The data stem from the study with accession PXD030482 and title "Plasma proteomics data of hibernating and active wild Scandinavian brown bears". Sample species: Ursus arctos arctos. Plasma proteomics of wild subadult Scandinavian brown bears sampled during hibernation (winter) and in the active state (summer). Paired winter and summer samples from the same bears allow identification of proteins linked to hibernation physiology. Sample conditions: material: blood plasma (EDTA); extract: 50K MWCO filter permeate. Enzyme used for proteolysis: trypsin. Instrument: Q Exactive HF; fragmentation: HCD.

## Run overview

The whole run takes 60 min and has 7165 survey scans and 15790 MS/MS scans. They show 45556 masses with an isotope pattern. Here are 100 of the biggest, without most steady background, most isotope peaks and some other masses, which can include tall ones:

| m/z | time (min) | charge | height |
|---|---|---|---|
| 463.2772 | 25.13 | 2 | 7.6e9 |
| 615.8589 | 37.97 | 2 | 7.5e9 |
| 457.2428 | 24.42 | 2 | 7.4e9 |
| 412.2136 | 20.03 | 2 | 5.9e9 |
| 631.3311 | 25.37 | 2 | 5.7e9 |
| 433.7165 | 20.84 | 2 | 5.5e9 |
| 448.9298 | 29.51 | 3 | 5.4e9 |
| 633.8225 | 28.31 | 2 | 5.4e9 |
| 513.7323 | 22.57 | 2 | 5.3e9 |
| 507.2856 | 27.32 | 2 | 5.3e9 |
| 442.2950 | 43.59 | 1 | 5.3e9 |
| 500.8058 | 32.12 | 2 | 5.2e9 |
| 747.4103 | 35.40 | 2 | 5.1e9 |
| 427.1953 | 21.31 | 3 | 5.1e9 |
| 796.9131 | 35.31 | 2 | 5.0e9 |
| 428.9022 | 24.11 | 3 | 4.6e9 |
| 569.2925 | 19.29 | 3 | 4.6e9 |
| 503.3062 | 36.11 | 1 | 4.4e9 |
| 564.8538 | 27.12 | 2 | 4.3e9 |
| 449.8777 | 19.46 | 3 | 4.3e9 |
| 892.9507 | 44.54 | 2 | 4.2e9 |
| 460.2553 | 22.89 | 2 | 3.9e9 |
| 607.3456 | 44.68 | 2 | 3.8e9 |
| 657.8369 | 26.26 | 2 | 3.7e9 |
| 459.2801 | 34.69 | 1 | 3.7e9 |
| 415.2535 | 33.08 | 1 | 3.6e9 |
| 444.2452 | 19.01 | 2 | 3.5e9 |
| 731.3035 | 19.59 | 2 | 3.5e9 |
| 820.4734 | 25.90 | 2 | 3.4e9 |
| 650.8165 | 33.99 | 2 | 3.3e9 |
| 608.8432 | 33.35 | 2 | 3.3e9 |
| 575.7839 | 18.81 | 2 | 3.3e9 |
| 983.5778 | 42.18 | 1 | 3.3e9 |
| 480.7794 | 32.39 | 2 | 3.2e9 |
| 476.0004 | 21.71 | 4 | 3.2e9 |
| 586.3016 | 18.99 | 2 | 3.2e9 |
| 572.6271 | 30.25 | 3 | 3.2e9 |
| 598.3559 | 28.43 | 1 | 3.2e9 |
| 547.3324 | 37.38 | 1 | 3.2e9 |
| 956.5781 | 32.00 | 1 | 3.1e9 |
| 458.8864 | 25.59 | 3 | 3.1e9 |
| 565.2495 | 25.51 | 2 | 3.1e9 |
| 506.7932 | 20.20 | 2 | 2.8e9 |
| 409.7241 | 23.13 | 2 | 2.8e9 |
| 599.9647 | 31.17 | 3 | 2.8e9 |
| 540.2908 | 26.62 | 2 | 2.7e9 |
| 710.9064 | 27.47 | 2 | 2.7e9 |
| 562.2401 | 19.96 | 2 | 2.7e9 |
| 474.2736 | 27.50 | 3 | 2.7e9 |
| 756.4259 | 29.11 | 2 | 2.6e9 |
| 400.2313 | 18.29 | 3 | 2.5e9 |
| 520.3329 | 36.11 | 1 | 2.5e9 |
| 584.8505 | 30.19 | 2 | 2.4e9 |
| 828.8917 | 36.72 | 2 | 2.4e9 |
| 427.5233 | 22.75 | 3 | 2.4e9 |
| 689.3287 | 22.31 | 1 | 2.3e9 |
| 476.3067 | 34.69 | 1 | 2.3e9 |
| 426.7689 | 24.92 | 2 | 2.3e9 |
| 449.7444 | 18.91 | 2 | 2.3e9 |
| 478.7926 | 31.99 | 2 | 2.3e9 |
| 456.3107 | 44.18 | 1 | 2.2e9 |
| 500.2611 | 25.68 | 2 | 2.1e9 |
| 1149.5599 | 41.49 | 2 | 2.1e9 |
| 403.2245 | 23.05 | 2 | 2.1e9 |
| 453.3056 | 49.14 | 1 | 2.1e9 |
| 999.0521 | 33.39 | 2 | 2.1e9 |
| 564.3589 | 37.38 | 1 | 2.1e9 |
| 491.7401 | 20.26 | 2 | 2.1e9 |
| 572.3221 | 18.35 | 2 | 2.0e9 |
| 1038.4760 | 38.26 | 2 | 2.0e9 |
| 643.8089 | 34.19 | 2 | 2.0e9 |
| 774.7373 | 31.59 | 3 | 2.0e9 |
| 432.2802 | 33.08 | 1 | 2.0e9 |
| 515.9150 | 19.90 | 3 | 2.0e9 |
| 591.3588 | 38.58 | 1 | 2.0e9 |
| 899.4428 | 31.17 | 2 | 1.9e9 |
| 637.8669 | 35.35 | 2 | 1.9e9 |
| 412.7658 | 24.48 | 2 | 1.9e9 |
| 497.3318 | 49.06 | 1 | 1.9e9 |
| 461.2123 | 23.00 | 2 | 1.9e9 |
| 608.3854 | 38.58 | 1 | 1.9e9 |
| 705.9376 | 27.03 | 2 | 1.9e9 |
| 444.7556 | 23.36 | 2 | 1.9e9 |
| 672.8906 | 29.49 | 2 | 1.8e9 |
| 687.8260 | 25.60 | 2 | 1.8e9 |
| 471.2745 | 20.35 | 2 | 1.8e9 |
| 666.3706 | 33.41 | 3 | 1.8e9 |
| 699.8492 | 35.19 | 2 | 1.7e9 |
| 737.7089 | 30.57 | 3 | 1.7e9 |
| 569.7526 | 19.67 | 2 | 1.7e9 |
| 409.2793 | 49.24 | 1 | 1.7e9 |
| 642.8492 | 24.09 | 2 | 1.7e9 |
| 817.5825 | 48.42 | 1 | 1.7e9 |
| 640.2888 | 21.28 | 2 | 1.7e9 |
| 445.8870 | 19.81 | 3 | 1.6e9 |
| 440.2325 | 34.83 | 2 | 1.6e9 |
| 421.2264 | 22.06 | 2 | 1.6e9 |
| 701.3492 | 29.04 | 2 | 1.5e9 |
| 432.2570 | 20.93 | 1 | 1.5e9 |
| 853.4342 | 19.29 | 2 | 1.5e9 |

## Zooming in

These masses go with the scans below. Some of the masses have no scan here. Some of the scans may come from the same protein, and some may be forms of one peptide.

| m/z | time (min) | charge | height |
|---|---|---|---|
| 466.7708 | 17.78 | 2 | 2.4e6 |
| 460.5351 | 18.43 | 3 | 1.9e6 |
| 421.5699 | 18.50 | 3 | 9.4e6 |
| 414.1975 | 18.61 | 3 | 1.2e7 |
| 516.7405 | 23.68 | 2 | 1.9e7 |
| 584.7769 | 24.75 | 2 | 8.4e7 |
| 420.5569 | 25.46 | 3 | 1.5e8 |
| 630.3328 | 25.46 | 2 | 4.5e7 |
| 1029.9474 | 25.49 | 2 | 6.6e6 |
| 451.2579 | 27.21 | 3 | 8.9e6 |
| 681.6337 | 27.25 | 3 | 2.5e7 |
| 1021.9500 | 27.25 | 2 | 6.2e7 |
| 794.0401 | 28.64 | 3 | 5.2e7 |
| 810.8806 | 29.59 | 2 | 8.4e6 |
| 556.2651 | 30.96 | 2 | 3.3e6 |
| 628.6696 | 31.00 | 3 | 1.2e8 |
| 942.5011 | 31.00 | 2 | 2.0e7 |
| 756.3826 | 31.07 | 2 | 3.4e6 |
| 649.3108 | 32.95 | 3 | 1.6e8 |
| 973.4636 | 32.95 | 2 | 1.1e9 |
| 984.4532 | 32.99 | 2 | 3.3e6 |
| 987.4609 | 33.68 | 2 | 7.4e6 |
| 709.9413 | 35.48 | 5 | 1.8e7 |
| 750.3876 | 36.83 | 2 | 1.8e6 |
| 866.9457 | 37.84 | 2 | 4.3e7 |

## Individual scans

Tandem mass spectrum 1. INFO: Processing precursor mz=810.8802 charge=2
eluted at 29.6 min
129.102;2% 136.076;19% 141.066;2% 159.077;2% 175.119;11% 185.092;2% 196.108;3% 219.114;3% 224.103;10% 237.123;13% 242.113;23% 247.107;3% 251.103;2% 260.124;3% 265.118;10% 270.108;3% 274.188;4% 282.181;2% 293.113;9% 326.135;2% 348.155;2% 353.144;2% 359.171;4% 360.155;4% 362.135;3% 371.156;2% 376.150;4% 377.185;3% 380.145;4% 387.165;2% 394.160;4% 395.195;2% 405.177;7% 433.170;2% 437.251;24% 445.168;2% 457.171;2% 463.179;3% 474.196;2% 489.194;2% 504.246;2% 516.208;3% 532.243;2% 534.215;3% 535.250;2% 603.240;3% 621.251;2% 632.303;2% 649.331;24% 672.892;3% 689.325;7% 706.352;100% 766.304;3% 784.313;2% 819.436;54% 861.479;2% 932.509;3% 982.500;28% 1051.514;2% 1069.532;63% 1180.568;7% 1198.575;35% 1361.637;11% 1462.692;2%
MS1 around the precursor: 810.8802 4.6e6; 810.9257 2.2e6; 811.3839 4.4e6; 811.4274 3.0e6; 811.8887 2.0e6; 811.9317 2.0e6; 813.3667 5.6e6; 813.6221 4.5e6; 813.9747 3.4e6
Candidate sequences: {"GTTYESYLGPDYVR": "confident"}
Assigned peaks:
706.35: y6+
1069.53: y9+
819.44: y7+
1198.58: y10+
982.50: y8+
437.25: y3+
649.33: y5+
242.11: b3-H2O+
136.08: immonium Y
237.12: internal TY-CO
1361.64: y11+
175.12: y1+
265.12: internal TY
293.11: internal YE
1180.57: y10-H2O+
689.33: y6-NH3+
405.18: b4-H2O+
376.15: internal PDY
394.16: internal TYE
380.15: internal YES
274.19: y2+
362.14: internal YES-H2O
247.11: internal TY-H2O
534.22: b5-H2O+
260.12: b3+
270.11: internal GPD
784.31: b7-H2O+
621.25: b6-H2O+
1462.69: y12+
1051.51: y9-H2O+
433.17: internal GPDY
632.30: y5-NH3+
159.08: b2+
535.25: y4-NH3+
141.07: b2-H2O+
251.10: internal SY

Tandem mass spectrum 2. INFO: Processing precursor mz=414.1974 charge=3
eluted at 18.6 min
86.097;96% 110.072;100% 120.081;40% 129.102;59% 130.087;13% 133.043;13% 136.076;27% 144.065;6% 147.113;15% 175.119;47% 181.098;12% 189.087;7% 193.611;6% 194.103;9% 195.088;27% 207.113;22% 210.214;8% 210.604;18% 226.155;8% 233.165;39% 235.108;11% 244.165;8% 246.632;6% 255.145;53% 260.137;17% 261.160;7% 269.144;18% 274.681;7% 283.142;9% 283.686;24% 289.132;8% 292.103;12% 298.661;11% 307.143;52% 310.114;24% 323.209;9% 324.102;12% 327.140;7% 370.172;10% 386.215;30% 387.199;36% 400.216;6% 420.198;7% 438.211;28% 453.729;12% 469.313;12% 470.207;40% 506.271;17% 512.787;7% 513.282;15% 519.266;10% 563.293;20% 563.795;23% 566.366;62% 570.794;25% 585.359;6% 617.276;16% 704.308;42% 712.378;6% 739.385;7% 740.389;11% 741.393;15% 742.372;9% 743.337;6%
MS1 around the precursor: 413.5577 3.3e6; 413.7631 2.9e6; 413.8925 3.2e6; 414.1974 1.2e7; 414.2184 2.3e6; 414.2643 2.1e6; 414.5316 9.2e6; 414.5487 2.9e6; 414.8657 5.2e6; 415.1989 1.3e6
Candidate sequences: {"HGDKVSFYC(cam)K": "confident"}
Assigned peaks:
110.07: immonium H
129.10: y1-H2O+
307.14: y2+
704.31: y5+
120.08: immonium F
470.21: y3+
438.21: b4+
195.09: b2+
136.08: immonium Y
310.11: b3+
210.60: b4-H2O++
269.14: b5++
260.14: b5-H2O++
617.28: y4+
147.11: y1+
133.04: immonium C(cam)
130.09: y1-NH3+
292.10: b3-H2O+
519.27: b5-H2O+
289.13: y2-H2O+
420.20: b4-H2O+

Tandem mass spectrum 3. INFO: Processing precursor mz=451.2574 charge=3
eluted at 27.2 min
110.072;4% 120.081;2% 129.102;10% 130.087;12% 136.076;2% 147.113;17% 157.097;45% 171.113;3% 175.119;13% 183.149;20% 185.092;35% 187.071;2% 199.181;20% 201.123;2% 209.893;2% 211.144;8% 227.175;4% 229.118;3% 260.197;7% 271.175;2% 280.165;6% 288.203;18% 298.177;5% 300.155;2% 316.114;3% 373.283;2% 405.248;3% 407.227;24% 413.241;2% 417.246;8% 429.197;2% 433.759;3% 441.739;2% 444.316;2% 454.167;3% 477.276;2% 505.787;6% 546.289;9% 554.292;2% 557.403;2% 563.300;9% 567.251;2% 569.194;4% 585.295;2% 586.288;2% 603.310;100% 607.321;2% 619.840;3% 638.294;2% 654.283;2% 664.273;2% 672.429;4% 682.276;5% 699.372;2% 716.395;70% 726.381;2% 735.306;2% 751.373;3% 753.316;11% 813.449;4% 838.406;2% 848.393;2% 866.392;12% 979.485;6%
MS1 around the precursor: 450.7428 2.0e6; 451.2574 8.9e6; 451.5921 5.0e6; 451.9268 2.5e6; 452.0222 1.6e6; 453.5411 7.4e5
Candidate sequences: {"ILDGSGHDIALIK": "confident"}
Assigned peaks:
199.18: a2+
147.11: y1+
130.09: y1-NH3+
129.10: y1-H2O+
563.30: y11++
260.20: y2+
505.79: y10++
979.49: b10+
672.43: y6+
110.07: immonium H
227.18: b2+
405.25: y7++
619.84: y12++
433.76: y8++
477.28: y9++
444.32: y4+
557.40: y5+
373.28: y3+
554.29: y11-H2O++

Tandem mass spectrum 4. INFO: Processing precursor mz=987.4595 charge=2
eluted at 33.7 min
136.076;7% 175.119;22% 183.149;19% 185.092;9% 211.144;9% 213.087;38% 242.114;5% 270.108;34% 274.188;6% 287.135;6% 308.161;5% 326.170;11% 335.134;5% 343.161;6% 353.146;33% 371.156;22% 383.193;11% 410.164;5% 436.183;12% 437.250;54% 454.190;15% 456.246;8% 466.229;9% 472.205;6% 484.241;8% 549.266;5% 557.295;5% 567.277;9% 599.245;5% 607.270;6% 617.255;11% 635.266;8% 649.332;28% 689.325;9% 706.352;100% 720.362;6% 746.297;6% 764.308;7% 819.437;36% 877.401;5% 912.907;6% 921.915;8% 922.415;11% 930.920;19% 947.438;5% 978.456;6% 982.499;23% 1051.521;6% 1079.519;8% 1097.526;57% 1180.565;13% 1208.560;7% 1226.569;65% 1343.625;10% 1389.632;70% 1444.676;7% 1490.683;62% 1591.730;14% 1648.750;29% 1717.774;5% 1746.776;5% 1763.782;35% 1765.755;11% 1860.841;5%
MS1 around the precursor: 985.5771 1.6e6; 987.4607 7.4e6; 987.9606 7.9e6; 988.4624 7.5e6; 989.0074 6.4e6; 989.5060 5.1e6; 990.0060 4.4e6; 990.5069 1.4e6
Relative to scan 1, the neutral mass is about 353.16 Da heavier. Recurring here: that scan's y1+, y2+, y3+, y5+, y6+, y7+ and y8+.
Candidate sequences: {"LPDGTTYES(fo)YLGPDYVR": "fairly confident"}
Assigned peaks:
706.35: y6+
1389.63: y11+
1226.57: y10+
1490.68: y12+
1097.53: y9+
437.25: y3+
213.09: internal PD
819.44: y7+
1763.78: y15+
270.11: internal PDG
1648.75: y14+
649.33: y5+
982.50: y8+
175.12: y1+
371.16: internal PDGT
930.92: y16++
183.15: a2+
1591.73: y13+
326.17: b3+
922.42: y16-H2O++ iso1
383.19: b4+
211.14: b2+
689.33: y6-NH3+
567.28: b6-H2O+
185.09: internal PD-CO
466.23: b5-H2O+
456.25: a5+
1079.52: y9-H2O+
921.92: y16-H2O++
484.24: b5+
635.27: internal PDGTTY
1208.56: y10-H2O+
136.08: immonium Y
978.46: p-H2O++
472.21: internal PDGTT
274.19: y2+
877.40: b8+
1860.84: y16+
549.27: y9++
308.16: b3-H2O+

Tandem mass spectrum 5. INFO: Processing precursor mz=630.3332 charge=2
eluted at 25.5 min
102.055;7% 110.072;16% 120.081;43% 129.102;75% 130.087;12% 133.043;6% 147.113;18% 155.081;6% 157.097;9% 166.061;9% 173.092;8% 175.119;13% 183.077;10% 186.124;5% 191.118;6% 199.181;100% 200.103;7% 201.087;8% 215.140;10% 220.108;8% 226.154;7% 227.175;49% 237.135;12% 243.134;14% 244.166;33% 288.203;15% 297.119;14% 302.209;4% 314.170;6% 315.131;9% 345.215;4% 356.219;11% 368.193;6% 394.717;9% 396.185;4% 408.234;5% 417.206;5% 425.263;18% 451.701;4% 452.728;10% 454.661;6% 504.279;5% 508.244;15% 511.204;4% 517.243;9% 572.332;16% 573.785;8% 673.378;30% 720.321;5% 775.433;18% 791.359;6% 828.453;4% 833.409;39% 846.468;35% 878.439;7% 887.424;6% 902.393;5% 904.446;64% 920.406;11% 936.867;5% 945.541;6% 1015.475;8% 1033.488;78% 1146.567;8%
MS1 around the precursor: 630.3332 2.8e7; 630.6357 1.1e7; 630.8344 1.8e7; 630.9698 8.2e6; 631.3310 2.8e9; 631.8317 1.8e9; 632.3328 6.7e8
Candidate sequences: {"LLEAC(cam)TFHRL": "confident"}
Assigned peaks:
199.18: a2+
1033.49: y8+
904.45: y7+
227.18: b2+
120.08: immonium F
833.41: y6+
673.38: y5+
425.26: y3+
572.33: y4+
110.07: immonium H
508.24: y8-H2O++
288.20: y2+
243.13: internal LE
356.22: b3+
452.73: y7++
183.08: internal EA-H2O
215.14: internal LE-CO
517.24: y8++
573.79: y9++
1015.48: y8-H2O+
201.09: internal EA
173.09: internal EA-CO
1146.57: y9+
102.06: immonium E
314.17: internal LEA
887.42: y7-NH3+
133.04: immonium C(cam)
417.21: y6++
408.23: y3-NH3+

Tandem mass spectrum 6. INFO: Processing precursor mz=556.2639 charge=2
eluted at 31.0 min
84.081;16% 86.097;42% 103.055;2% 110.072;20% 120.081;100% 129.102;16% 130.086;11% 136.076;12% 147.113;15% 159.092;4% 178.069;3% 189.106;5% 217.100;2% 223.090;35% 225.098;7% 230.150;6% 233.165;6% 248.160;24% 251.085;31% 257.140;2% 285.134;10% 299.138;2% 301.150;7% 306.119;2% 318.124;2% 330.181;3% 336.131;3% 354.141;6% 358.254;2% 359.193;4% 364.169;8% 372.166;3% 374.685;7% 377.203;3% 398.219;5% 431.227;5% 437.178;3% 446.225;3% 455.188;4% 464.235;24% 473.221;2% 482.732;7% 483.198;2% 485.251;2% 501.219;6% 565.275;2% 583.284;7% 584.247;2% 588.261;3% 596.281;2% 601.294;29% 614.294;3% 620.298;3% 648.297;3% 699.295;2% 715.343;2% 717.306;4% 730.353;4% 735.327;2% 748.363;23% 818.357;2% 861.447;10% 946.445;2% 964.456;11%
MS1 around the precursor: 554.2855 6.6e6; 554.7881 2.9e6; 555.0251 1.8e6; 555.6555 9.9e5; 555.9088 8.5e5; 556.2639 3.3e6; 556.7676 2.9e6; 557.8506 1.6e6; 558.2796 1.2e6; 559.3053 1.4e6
Candidate sequences: {"FCLFHSETK": "confident"}
Assigned peaks:
120.08: immonium F
86.10: immonium L/I
223.09: a2+
251.09: b2+
601.29: y5+
248.16: y2+
464.24: y4+
748.36: y6+
110.07: immonium H
129.10: y1-H2O+
84.08: immonium K-NH3
147.11: y1+
130.09: y1-NH3+
964.46: y8+
861.45: y7+
285.13: internal FH
364.17: b3+
374.69: y6++
583.28: y5-H2O+
301.15: y5++
225.10: internal HS
482.73: y8++
354.14: internal HSE
230.15: y2-H2O+
431.23: y7++
398.22: internal LFH
189.11: internal CL-CO
359.19: y3-H2O+
455.19: internal HSET
730.35: y6-H2O+
446.23: y4-H2O+
620.30: a5+
377.20: y3+
372.17: internal FHS
336.13: internal HSE-H2O
648.30: b5+
257.14: internal FH-CO
217.10: internal CL
735.33: b6+
946.45: y8-H2O+
485.25: internal LFHS

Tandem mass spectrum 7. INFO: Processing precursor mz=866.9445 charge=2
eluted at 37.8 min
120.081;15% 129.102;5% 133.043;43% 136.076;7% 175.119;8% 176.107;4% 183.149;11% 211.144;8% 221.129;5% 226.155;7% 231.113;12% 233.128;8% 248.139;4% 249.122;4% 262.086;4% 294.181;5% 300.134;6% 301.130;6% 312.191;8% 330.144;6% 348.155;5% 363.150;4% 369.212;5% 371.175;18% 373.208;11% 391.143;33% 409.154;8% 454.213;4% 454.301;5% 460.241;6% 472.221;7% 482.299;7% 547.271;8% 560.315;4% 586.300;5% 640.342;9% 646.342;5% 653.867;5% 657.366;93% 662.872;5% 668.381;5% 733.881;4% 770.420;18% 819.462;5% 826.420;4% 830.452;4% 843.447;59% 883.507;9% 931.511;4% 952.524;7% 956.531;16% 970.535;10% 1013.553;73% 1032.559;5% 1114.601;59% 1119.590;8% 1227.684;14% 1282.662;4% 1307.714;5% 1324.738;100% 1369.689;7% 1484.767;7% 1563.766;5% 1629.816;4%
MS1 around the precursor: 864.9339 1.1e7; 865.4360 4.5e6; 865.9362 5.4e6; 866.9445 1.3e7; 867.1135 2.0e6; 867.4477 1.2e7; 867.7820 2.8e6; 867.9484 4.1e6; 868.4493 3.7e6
Candidate sequences: {"FTC(cam)PLTGLWPANSLR": "confident"}
Assigned peaks:
1324.74: y12+
657.37: y6+
1013.55: y9+
843.45: y7+
1114.60: y10+
133.04: immonium C(cam)
391.14: b3-H2O+
371.18: internal C(cam)PL
956.53: y8+
120.08: immonium F
1227.68: y11+
231.11: b2-H2O+
183.15: internal PL-CO
640.34: y6-NH3+
409.15: b3+
312.19: internal PLT
211.14: internal PL
175.12: y1+
482.30: internal PLTGL
1484.77: y13+
472.22: internal TC(cam)PL
294.18: internal PLT-H2O
369.21: internal PLTG
221.13: a2+
1307.71: y12-NH3+
653.87: y12-H2O++
668.38: internal PLTGLW
662.87: y12++
249.12: b2+
733.88: y13-H2O++
826.42: y7-NH3+
560.32: y5+
262.09: internal TC(cam)

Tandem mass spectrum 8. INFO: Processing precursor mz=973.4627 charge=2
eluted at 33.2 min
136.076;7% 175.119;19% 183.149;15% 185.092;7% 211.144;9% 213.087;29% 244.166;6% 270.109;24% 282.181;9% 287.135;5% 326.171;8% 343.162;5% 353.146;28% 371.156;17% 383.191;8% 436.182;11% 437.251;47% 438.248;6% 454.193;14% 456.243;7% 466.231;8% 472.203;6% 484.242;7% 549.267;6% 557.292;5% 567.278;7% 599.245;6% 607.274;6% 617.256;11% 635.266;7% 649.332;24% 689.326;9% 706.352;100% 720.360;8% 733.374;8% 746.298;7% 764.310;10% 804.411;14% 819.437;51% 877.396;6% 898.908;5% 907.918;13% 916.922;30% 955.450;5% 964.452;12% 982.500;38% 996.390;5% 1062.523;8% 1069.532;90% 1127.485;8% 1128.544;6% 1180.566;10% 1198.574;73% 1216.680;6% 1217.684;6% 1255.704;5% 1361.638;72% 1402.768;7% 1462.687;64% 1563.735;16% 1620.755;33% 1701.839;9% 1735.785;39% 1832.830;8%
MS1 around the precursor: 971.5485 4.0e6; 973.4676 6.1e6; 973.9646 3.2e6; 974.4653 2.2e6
Relative to scan 4, this peptide measures about 27.99 Da lighter. Shared peaks include scan 4's b5+, b8+, y1+, y3+, y5+, y6+, y7+ and y8+. Shifted by that mass: scan 4's y9+ to 1069.53, y10+ to 1198.57, y11+ to 1361.64, y12+ to 1462.69, y13+ to 1563.74.
Candidate sequences: {"LPDGTTYESYLGPDYVR": "confident"}
Assigned peaks:
706.35: y6+
1069.53: y9+
1198.57: y10+
1361.64: y11+
1462.69: y12+
819.44: y7+
437.25: y3+
1735.79: y15+
982.50: y8+
1620.76: y14+
916.92: y16++
213.09: internal PD
270.11: internal PDG
649.33: y5+
175.12: y1+
371.16: internal PDGT
1563.74: y13+
183.15: a2+
907.92: y16-H2O++
964.45: p-H2O++
1180.57: y10-H2O+
211.14: b2+
689.33: y6-NH3+
326.17: b3+
383.19: b4+
1127.49: b10+
466.23: b5-H2O+
1832.83: y16+
567.28: b6-H2O+
635.27: internal PDGTTY
456.24: a5+
185.09: internal PD-CO
136.08: immonium Y
484.24: b5+
877.40: b8+
472.20: internal PDGTT

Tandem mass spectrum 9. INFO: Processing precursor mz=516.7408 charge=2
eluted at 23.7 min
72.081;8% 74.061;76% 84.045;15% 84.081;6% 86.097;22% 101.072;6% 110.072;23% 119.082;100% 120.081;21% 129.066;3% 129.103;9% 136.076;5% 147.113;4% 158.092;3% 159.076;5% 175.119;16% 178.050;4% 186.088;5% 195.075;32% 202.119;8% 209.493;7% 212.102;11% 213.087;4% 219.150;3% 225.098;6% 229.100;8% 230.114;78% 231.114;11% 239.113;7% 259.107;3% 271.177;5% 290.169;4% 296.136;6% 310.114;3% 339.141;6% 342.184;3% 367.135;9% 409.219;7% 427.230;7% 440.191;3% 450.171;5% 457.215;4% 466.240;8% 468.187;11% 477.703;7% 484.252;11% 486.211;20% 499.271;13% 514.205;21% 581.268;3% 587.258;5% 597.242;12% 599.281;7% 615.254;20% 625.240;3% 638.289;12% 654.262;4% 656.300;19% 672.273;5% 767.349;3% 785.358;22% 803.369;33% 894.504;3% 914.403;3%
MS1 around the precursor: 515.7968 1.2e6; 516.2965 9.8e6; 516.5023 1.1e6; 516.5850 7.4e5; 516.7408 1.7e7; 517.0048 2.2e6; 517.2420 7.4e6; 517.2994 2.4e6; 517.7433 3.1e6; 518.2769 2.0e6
Candidate sequences: {"TQFGDGHTGL": "confident"}
Assigned peaks:
230.11: b2+
74.06: a1+
803.37: y8+
110.07: immonium H
785.36: y8-H2O+
86.10: immonium L/I
120.08: immonium F
656.30: y7+
84.05: immonium Q-NH3
638.29: y7-H2O+
212.10: b2-H2O+
484.25: y5+
367.14: internal GDGH
466.24: y5-H2O+
202.12: a2+
409.22: y4-H2O+
427.23: y4+
599.28: y6+
239.11: internal HT
296.14: internal GHT
101.07: immonium Q
159.08: internal TG
457.22: y9-H2O++
213.09: b2-NH3+
290.17: y3+
914.40: y9-NH3+
581.27: y6-H2O+
310.11: internal DGH

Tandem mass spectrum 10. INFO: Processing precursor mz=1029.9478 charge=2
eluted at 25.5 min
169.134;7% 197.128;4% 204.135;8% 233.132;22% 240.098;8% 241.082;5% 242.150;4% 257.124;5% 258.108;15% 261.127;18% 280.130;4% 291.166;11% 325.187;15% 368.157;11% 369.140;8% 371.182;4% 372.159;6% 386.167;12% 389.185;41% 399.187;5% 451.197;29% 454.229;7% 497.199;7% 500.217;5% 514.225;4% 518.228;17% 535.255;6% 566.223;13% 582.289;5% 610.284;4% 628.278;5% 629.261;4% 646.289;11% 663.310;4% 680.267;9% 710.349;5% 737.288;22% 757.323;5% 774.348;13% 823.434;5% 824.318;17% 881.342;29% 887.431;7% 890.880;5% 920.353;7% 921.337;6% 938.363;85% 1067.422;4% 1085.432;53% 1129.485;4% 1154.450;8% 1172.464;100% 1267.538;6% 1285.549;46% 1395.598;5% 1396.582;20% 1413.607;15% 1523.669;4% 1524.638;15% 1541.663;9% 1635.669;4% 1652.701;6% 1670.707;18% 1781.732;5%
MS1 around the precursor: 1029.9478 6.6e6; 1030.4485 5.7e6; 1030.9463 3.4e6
Candidate sequences: {"M(ox)LQEQQLSFGGSGNDC(cam)SGK": "confident"}
Assigned peaks:
1172.46: y12+
938.36: y10+
1085.43: y11+
1285.55: y13+
389.19: b3+
881.34: y9+
451.20: y4+
233.13: a2+
737.29: y7+
1396.58: y14-NH3+
261.13: b2+
1670.71: y16+
824.32: y8+
518.23: b4+
1413.61: y14+
1524.64: y15-NH3+
258.11: internal QE
325.19: b3-CH4SO+
566.22: y5+
774.35: b6+
386.17: internal QEQ
646.29: b5+
291.17: y3+
368.16: internal QEQ-H2O
1541.66: y15+
680.27: y6+
1154.45: y12-H2O+
204.14: y2+
240.10: internal QE-H2O
887.43: b7+
454.23: b4-CH4SO+
920.35: y10-H2O+
921.34: y10-NH3+
372.16: b3-NH3+
1652.70: y16-H2O+
1267.54: y13-H2O+
500.22: b4-H2O+
757.32: b6-NH3+
257.12: internal QQ
1781.73: y17-NH3+
1395.60: y14-H2O+
710.35: b6-CH4SO+
890.88: y17-H2O++
582.29: b5-CH4SO+
823.43: b7-CH4SO+
628.28: b5-H2O+
514.23: internal QEQQ
242.15: internal LQ
1067.42: y11-H2O+
629.26: b5-NH3+
197.13: b2-CH4SO+

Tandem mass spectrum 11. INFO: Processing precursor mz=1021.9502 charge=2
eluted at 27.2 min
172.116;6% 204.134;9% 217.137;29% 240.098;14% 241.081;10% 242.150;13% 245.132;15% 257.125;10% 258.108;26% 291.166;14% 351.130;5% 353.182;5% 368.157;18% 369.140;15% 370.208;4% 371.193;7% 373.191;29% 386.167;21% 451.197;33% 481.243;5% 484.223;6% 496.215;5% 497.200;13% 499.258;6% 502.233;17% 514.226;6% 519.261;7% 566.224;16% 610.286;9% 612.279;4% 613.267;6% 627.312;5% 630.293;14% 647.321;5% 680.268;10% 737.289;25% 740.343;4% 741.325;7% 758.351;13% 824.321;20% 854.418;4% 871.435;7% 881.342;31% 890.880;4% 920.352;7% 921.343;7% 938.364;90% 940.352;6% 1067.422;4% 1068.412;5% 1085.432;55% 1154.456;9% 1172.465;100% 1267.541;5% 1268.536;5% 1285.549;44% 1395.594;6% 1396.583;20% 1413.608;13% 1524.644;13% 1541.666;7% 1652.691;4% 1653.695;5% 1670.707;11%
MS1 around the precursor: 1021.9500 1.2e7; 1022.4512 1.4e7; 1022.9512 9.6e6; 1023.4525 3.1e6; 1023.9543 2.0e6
Against scan 10, this peptide measures about 16.00 Da lighter. Shared peaks include that scan's y9+, y10+, y11+, y12+, y13+, y14+, y15+ and y16+. Moved by the same mass: that scan's b2+ to 245.13, b3+ to 373.19, b4+ to 502.23, b5+ to 630.29, b6+ to 758.35.
Candidate sequences: {"MLQEQQLSFGGSGNDC(cam)SGK": "confident"}
Assigned peaks:
1172.47: y12+
938.36: y10+
1085.43: y11+
1285.55: y13+
451.20: y4+
881.34: y9+
217.14: a2+
373.19: b3+
258.11: internal QE
737.29: y7+
386.17: internal QEQ
1396.58: y14-NH3+
824.32: y8+
368.16: internal QEQ-H2O
502.23: b4+
566.22: y5+
245.13: b2+
240.10: internal QE-H2O
630.29: b5+
291.17: y3+
242.15: internal LQ
1413.61: y14+
758.35: b6+
1524.64: y15-NH3+
1670.71: y16+
257.13: internal QQ
680.27: y6+
204.13: y2+
1154.46: y12-H2O+
871.44: b7+
741.33: b6-NH3+
921.34: y10-NH3+
371.19: internal LQE
920.35: y10-H2O+
1541.67: y15+
484.22: b4-H2O+
613.27: b5-NH3+
514.23: internal QEQQ
1395.59: y14-H2O+
1068.41: y11-NH3+
353.18: internal LQE-H2O
1268.54: y13-H2O+ iso1
1267.54: y13-H2O+
1653.70: y16-NH3+
612.28: b5-H2O+
1067.42: y11-H2O+
890.88: y17-H2O++
740.34: b6-H2O+
370.21: internal QQL
1652.69: y16-H2O+

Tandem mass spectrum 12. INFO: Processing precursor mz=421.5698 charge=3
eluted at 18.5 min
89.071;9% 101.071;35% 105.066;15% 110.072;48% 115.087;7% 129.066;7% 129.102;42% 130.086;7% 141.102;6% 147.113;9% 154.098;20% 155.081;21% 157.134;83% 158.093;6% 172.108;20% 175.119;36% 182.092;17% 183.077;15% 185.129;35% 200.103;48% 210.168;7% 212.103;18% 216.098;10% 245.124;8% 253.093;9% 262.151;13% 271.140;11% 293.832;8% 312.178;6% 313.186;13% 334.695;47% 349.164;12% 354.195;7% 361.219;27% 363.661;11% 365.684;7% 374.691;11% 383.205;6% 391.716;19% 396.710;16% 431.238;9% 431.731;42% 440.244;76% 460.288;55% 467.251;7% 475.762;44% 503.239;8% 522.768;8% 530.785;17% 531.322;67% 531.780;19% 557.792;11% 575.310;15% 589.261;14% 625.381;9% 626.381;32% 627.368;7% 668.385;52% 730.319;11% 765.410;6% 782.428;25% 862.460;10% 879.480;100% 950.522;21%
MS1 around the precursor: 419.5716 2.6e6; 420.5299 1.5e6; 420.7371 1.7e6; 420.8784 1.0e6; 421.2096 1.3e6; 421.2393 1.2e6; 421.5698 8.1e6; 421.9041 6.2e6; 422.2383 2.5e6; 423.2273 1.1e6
Candidate sequences: {"LAQAPNHAVVSR": "confident"}
Assigned peaks:
879.48: y8+
157.13: a2+
440.24: y8++
531.32: y5+
460.29: y4+
668.39: y6+
200.10: internal AQ
110.07: immonium H
334.70: y6++
475.76: y9++
431.73: y8-NH3++
175.12: y1+
101.07: immonium Q
185.13: b2+
361.22: y3+
782.43: y7+
950.52: y9+
172.11: y3-H2O++
391.72: y7++
212.10: internal PN
530.79: y10-H2O++
575.31: y11++
262.15: y2+
313.19: b3+
349.16: internal PNH
271.14: internal AQA
862.46: y8-NH3+
431.24: y8-H2O++
245.12: y2-NH3+
467.25: y9-NH3++
383.21: y7-NH3++
158.09: y1-NH3+

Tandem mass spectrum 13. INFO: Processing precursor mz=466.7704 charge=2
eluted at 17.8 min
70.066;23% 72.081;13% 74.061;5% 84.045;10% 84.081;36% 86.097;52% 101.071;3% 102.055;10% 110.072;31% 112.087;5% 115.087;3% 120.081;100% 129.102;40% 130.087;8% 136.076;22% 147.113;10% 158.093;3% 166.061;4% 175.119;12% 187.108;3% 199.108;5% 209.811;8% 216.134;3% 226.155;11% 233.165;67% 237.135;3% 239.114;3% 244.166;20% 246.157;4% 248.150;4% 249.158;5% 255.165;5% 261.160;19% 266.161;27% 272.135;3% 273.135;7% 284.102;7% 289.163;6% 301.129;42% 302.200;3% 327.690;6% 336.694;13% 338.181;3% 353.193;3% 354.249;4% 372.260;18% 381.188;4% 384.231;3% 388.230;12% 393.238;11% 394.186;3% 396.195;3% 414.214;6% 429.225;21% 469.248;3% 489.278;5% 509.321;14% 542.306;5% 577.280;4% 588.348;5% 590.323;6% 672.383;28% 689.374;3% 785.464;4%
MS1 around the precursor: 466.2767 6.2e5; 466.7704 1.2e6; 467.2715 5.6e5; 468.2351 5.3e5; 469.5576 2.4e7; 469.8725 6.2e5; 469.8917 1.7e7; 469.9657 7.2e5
Candidate sequences: {"FLYHKPK": "confident"}
Assigned peaks:
120.08: immonium F
233.17: a2+
86.10: immonium L/I
301.13: internal YH
129.10: y1-H2O+
84.08: immonium K-NH3
110.07: immonium H
672.38: y5+
266.16: internal HK
70.07: immonium P
136.08: immonium Y
429.23: internal YHK
244.17: y2+
261.16: b2+
372.26: y3+
509.32: y4+
336.69: y5++
226.16: y2-H2O+
393.24: y6++
147.11: y1+
130.09: y1-NH3+
273.14: internal YH-CO
414.21: internal LYH
255.17: y4++
542.31: internal LYHK
785.46: y6+
354.25: y3-H2O+
689.37: b5+

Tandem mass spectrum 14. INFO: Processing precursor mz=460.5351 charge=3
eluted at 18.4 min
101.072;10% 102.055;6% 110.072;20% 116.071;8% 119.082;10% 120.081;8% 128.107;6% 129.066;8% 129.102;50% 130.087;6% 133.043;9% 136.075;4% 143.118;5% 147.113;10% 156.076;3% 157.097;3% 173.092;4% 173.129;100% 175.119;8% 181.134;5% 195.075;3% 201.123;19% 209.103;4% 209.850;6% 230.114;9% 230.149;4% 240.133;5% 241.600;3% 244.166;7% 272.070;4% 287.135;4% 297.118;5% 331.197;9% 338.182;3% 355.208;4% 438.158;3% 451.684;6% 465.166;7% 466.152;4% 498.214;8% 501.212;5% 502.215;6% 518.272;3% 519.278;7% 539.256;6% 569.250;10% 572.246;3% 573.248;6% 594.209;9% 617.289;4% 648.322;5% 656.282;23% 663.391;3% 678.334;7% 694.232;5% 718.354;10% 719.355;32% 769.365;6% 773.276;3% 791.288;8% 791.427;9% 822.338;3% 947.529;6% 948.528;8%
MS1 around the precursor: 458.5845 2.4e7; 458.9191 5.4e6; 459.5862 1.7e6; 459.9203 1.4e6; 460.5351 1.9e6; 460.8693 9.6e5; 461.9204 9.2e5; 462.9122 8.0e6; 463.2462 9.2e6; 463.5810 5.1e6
Candidate sequences: {"QC(cam)GHQISAC(cam)YR": "confident"}
Assigned peaks:
656.28: y5+
110.07: immonium H
569.25: y4+
101.07: a1+
594.21: b5-NH3+
133.04: immonium C(cam)
175.12: y1+
498.21: y3+
465.17: b4-H2O+
769.37: y6+
297.12: b5-H2O++
136.08: immonium Y
272.07: b2-NH3+
466.15: b4-NH3+
338.18: y2+

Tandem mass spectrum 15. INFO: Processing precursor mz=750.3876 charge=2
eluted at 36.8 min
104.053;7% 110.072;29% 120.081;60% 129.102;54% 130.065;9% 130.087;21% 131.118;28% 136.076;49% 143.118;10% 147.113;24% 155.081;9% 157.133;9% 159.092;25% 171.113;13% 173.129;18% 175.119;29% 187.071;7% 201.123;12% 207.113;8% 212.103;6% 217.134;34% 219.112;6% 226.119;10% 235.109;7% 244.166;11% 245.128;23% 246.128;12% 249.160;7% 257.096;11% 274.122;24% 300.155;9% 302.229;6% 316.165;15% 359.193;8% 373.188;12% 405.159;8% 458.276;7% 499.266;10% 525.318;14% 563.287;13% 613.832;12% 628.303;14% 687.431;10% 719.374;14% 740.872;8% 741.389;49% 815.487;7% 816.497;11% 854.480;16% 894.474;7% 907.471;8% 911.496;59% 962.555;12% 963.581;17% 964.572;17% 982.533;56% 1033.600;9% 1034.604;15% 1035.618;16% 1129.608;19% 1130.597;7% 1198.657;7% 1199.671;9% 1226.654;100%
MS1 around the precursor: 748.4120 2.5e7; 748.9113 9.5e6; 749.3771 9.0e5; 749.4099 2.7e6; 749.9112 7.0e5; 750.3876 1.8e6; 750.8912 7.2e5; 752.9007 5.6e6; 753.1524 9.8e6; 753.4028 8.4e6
Candidate sequences: {"IC(cam)PFAGILEN(-nh3)GAVR": "leaning"}
Assigned peaks:
1226.65: y12+
120.08: immonium F
911.50: y9+
982.53: y10+
741.39: y7+
175.12: y1+
274.12: b2+
1129.61: y11+
854.48: y8+
316.17: internal PFA
628.30: y6+
246.13: a2+
373.19: internal PFAG
613.83: y12++
499.27: y5+
405.16: internal C(cam)PF
894.47: y9-NH3+

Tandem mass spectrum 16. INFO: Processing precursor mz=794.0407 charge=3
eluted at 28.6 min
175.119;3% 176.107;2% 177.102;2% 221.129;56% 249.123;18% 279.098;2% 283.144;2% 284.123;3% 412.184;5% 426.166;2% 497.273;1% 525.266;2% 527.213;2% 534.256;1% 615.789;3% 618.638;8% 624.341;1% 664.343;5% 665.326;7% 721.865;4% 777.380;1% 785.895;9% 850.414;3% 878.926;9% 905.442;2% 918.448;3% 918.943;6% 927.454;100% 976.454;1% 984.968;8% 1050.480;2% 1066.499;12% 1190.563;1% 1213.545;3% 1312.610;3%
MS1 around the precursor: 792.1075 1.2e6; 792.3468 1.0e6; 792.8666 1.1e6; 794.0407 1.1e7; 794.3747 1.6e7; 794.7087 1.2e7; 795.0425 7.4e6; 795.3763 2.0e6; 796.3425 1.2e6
Candidate sequences: {"TFYDPGEQIVYSC(cam)RPGYTAR": "confident"}
Assigned peaks:
927.45: y16++
221.13: a2+
249.12: b2+
1066.50: y18++
878.93: y15++
785.90: y13++
984.97: y17++
665.33: y11++
918.94: y16-NH3++
664.34: y6+
412.18: b3+
721.87: y12++
615.79: y10++
1213.55: y10-NH3+
850.41: y14++
175.12: y1+
1312.61: y11-NH3+
918.45: y16-H2O++
284.12: internal PGE
527.21: b4+
525.27: internal PGEQI
1050.48: y9-NH3+
426.17: internal FYD
279.10: internal YD
1190.56: p++
534.26: y9++
976.45: y17-NH3++
777.38: y13-NH3++

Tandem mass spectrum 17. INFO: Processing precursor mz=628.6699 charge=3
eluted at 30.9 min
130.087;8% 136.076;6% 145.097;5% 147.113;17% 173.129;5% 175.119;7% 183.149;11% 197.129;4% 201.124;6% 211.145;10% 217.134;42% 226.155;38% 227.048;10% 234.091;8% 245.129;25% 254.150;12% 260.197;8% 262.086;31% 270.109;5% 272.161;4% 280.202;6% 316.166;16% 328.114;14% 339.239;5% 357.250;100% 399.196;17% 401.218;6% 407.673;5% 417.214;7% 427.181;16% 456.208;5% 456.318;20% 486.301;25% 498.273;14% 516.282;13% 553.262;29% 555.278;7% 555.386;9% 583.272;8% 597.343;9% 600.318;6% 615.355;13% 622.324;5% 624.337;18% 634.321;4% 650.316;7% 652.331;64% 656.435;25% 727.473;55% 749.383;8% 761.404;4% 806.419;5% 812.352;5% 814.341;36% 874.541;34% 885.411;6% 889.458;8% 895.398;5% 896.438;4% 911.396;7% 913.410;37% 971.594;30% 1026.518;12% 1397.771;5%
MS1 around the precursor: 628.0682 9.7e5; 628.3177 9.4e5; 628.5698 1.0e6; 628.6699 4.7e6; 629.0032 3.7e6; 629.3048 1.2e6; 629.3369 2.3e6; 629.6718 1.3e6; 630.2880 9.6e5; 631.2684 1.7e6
Candidate sequences: {"TC(cam)PKPDDVPFATVVPLK": "confident"}
Assigned peaks:
357.25: y3+
652.33: internal PKPDDV
727.47: y7+
217.13: internal PF-CO
226.16: internal PK
913.41: b8+
814.34: b7+
874.54: y8+
262.09: b2+
971.59: y9+
553.26: internal PKPDD
656.44: y6+
245.13: internal PF
486.30: y9++
456.32: y4+
147.11: y1+
427.18: internal PDDV
316.17: internal PFA
328.11: internal PDD
615.36: internal PFATVV
516.28: internal PFATV
254.15: internal ATV-H2O
183.15: internal PL-CO
211.15: internal PL
555.39: y5+
234.09: a2+
130.09: y1-NH3+
260.20: y2+
417.21: internal PFAT
885.41: a8+
201.12: internal TV
895.40: b8-H2O+
1397.77: y13+
339.24: y3-H2O+
407.67: b7++
173.13: internal TV-CO
456.21: internal KPDD
197.13: internal VP
272.16: internal ATV

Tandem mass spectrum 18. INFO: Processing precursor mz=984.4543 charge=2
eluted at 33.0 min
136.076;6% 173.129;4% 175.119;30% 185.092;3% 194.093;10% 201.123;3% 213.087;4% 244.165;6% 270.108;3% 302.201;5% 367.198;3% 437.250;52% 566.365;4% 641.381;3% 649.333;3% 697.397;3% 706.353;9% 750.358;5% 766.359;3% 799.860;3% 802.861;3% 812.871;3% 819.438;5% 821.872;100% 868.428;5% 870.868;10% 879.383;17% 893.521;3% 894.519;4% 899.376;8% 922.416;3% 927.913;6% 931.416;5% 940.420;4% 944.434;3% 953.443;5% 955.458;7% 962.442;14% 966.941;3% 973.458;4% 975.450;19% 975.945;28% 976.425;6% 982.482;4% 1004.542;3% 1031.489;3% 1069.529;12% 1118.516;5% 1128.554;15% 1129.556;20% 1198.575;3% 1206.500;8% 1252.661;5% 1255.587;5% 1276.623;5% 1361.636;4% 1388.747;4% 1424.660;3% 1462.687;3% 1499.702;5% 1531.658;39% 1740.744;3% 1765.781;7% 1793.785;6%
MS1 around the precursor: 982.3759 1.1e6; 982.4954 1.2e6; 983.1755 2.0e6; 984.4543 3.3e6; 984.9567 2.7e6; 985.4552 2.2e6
Compared with scan 8, the neutral mass is about 21.98 Da heavier. Shared peaks include scan 8's y3+, y5+, y6+, y7+, y9+, y10+, y11+ and y12+. Moved by the same mass, divided by the ion's charge: scan 8's b8+ to 899.38, y16++ to 927.91.
Candidate sequences: {"LPDGTTYESYLGPDYVR with a sodium ion in place of a proton (+21.982 Da); the site is not settled": "fairly confident"}
Assigned peaks:
437.25: y3+
1531.66: b14+
175.12: y1+
975.95: p-NH3++
975.45: p-H2O++
879.38: y15++
1069.53: y9+
870.87: y15-NH3++
706.35: y6+
899.38: b8+
927.91: y16++
1793.79: b16+
136.08: immonium Y
819.44: y7+
1361.64: y11+
213.09: internal PD
185.09: internal PD-CO
1740.74: y15-NH3+
270.11: internal GPD
649.33: y5+
1462.69: y12+
1198.58: y10+

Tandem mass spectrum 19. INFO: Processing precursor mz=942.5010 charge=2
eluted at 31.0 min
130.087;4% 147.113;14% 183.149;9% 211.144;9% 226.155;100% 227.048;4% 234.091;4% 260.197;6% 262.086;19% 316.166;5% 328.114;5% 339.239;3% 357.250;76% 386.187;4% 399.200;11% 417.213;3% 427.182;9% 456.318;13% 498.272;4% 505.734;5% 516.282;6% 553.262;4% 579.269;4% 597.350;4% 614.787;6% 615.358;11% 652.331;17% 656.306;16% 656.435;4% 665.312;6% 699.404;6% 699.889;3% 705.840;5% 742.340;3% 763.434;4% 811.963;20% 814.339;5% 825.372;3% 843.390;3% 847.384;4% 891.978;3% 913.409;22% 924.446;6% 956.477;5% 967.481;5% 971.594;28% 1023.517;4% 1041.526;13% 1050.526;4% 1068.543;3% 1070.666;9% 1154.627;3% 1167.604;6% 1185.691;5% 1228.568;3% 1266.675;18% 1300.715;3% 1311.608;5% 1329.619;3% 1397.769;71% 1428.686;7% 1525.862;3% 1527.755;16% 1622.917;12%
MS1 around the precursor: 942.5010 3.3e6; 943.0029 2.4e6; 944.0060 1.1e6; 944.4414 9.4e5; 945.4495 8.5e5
The same neutral mass as scan 17, in a different charge state and at about the same time. Shared peaks include that scan's b8+, y1+, y2+, y3+, y4+, y6+, y9+ and y13+.
Candidate sequences: {"TC(cam)PKPDDVPFATVVPLK": "confident"}
Assigned peaks:
226.16: internal PK
357.25: y3+
1397.77: y13+
971.59: y9+
913.41: b8+
811.96: y15++
262.09: b2+
652.33: internal PKPDDV
1527.76: b14+
656.31: b12-H2O++
147.11: y1+
456.32: y4+
1622.92: y15+
183.15: internal PL-CO
1070.67: y10+
211.14: internal PL
427.18: internal PDDV
1428.69: b13+
260.20: y2+
665.31: b12++
614.79: b11++
516.28: internal PFATV
814.34: b7+
1185.69: y11+
1311.61: b12-H2O+
505.73: b9++
316.17: internal PFA
328.11: internal PDD
705.84: b13-H2O++
553.26: internal PKPDD
130.09: y1-NH3+
234.09: a2+
763.43: y14++
386.19: internal C(cam)PK
579.27: b10++
656.44: y6+
891.98: y16++
417.21: internal PFAT
1228.57: b11+
339.24: y3-H2O+
1329.62: b12+
1300.72: y12+
1525.86: y14+

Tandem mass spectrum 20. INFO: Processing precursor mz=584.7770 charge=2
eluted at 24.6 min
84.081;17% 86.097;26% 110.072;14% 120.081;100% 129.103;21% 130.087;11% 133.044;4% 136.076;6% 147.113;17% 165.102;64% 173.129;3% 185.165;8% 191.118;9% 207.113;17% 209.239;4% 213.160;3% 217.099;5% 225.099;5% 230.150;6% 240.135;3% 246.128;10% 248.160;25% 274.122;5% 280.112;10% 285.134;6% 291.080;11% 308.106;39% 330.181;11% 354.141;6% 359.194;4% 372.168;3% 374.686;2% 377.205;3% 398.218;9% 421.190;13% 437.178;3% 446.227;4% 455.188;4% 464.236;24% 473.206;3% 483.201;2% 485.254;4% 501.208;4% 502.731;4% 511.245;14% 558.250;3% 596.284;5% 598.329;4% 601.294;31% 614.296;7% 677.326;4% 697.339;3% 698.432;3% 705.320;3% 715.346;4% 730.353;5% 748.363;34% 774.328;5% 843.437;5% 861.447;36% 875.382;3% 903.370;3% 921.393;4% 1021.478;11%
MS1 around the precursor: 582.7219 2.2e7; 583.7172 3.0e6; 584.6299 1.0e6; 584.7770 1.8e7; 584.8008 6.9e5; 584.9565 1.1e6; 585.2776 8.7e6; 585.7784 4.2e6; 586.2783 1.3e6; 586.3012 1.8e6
Relative to scan 6, the neutral mass is about 57.03 Da heavier. Shared peaks include that scan's y1+, y2+, y3+, y4+, y5+, y6+, y6++ and y7+. Moved by the same mass, divided by the ion's charge: scan 6's b2+ to 308.11, b3+ to 421.19, b5+ to 705.32, y8+ to 1021.48, y8++ to 511.25.
Candidate sequences: {"FC(cam)LFHSETK": "confident"}
Assigned peaks:
120.08: immonium F
308.11: b2+
861.45: y7+
748.36: y6+
601.29: y5+
86.10: immonium L/I
248.16: y2+
464.24: y4+
129.10: y1-H2O+
84.08: immonium K-NH3
147.11: y1+
511.25: y8++
110.07: immonium H
421.19: b3+
1021.48: y8+
130.09: y1-NH3+
280.11: a2+
246.13: internal C(cam)L-CO
398.22: internal LFH
285.13: internal FH
230.15: y2-H2O+
354.14: internal HSE
730.35: y6-H2O+
225.10: internal HS
274.12: internal C(cam)L
843.44: y7-H2O+
501.21: internal FHSE
677.33: a5+
133.04: immonium C(cam)
359.19: y3-H2O+
485.25: internal LFHS
921.39: b7+
455.19: internal HSET
502.73: y8-NH3++
446.23: y4-H2O+
558.25: internal C(cam)LFH
372.17: internal FHS
705.32: b5+
377.21: y3+
374.69: y6++

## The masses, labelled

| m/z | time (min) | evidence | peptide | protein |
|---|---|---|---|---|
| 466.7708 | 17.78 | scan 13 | FLYHKPK | Protein AMBP (A0A384DH26) |
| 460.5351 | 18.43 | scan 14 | QC(cam)GHQISAC(cam)YR | KLKB1 |
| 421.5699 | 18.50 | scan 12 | LAQAPNHAVVSR | Serotransferrin (A0A452RUE7) |
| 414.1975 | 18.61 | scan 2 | HGDKVSFYC(cam)K | APOH |
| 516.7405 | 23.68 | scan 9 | TQFGDGHTGL | KLKB1 |
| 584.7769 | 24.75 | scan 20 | FC(cam)LFHSETK | Serotransferrin (A0A452RUE7) |
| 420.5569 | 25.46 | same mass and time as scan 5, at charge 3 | LLEAC(cam)TFHRL | Serotransferrin (A0A452RUE7) |
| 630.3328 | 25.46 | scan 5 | LLEAC(cam)TFHRL | Serotransferrin (A0A452RUE7) |
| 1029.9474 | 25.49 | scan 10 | M(ox)LQEQQLSFGGSGNDC(cam)SGK | Serotransferrin (A0A452RUE7) |
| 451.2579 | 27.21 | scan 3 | ILDGSGHDIALIK | KLKB1 |
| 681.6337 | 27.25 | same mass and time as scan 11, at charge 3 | MLQEQQLSFGGSGNDC(cam)SGK | Serotransferrin (A0A452RUE7) |
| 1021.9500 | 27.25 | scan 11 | MLQEQQLSFGGSGNDC(cam)SGK | Serotransferrin (A0A452RUE7) |
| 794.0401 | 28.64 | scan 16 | TFYDPGEQIVYSC(cam)RPGYTAR | APOH |
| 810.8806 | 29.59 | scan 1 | GTTYESYLGPDYVR | Serotransferrin (A0A452RUE7) |
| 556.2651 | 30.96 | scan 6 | FCLFHSETK | Serotransferrin (A0A452RUE7) |
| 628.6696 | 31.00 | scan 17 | TC(cam)PKPDDVPFATVVPLK | APOH |
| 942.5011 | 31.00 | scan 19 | TC(cam)PKPDDVPFATVVPLK | APOH |
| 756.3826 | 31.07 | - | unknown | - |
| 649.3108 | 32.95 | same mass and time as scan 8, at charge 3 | LPDGTTYESYLGPDYVR | Serotransferrin (A0A452RUE7) |
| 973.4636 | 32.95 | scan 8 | LPDGTTYESYLGPDYVR | Serotransferrin (A0A452RUE7) |
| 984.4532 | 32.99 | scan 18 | LPDGTTYESYLGPDYVR and a sodium ion in place of a proton (+21.982 Da), position not fixed by the fragments | Serotransferrin (A0A452RUE7) |
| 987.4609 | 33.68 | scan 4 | LPDGTTYES(fo)YLGPDYVR | Serotransferrin (A0A452RUE7) |
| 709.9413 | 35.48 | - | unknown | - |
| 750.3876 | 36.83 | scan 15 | IC(cam)PFAGILEN(-nh3)GAVR (uncertain) | APOH, if the peptide is right |
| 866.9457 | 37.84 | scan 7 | FTC(cam)PLTGLWPANSLR | APOH |

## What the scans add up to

- Scans 1, 4, 5, 6, 8, 10, 11, 12, 18 and 20: 6 peptides of Serotransferrin (TF, A0A452RUE7, Ursus americanus). These scans cover residues 609-620, 630-657, 671-687 and 700-709 of its 709 residues.
- Scans 2, 7, 16, 17 and 19: 4 peptides of Beta-2-glycoprotein 1 (APOH, A0A452RRK4, Ursus americanus). These scans cover residues 22-58, 64-78 and 292-301 of its 345 residues. Scan 15 may belong here too.
- Scans 3, 9 and 14: 3 peptides of Plasma kallikrein (KLKB1, A0A452RK69, Ursus americanus). These scans cover residues 103-113, 476-488 and 625-634 of its 634 residues.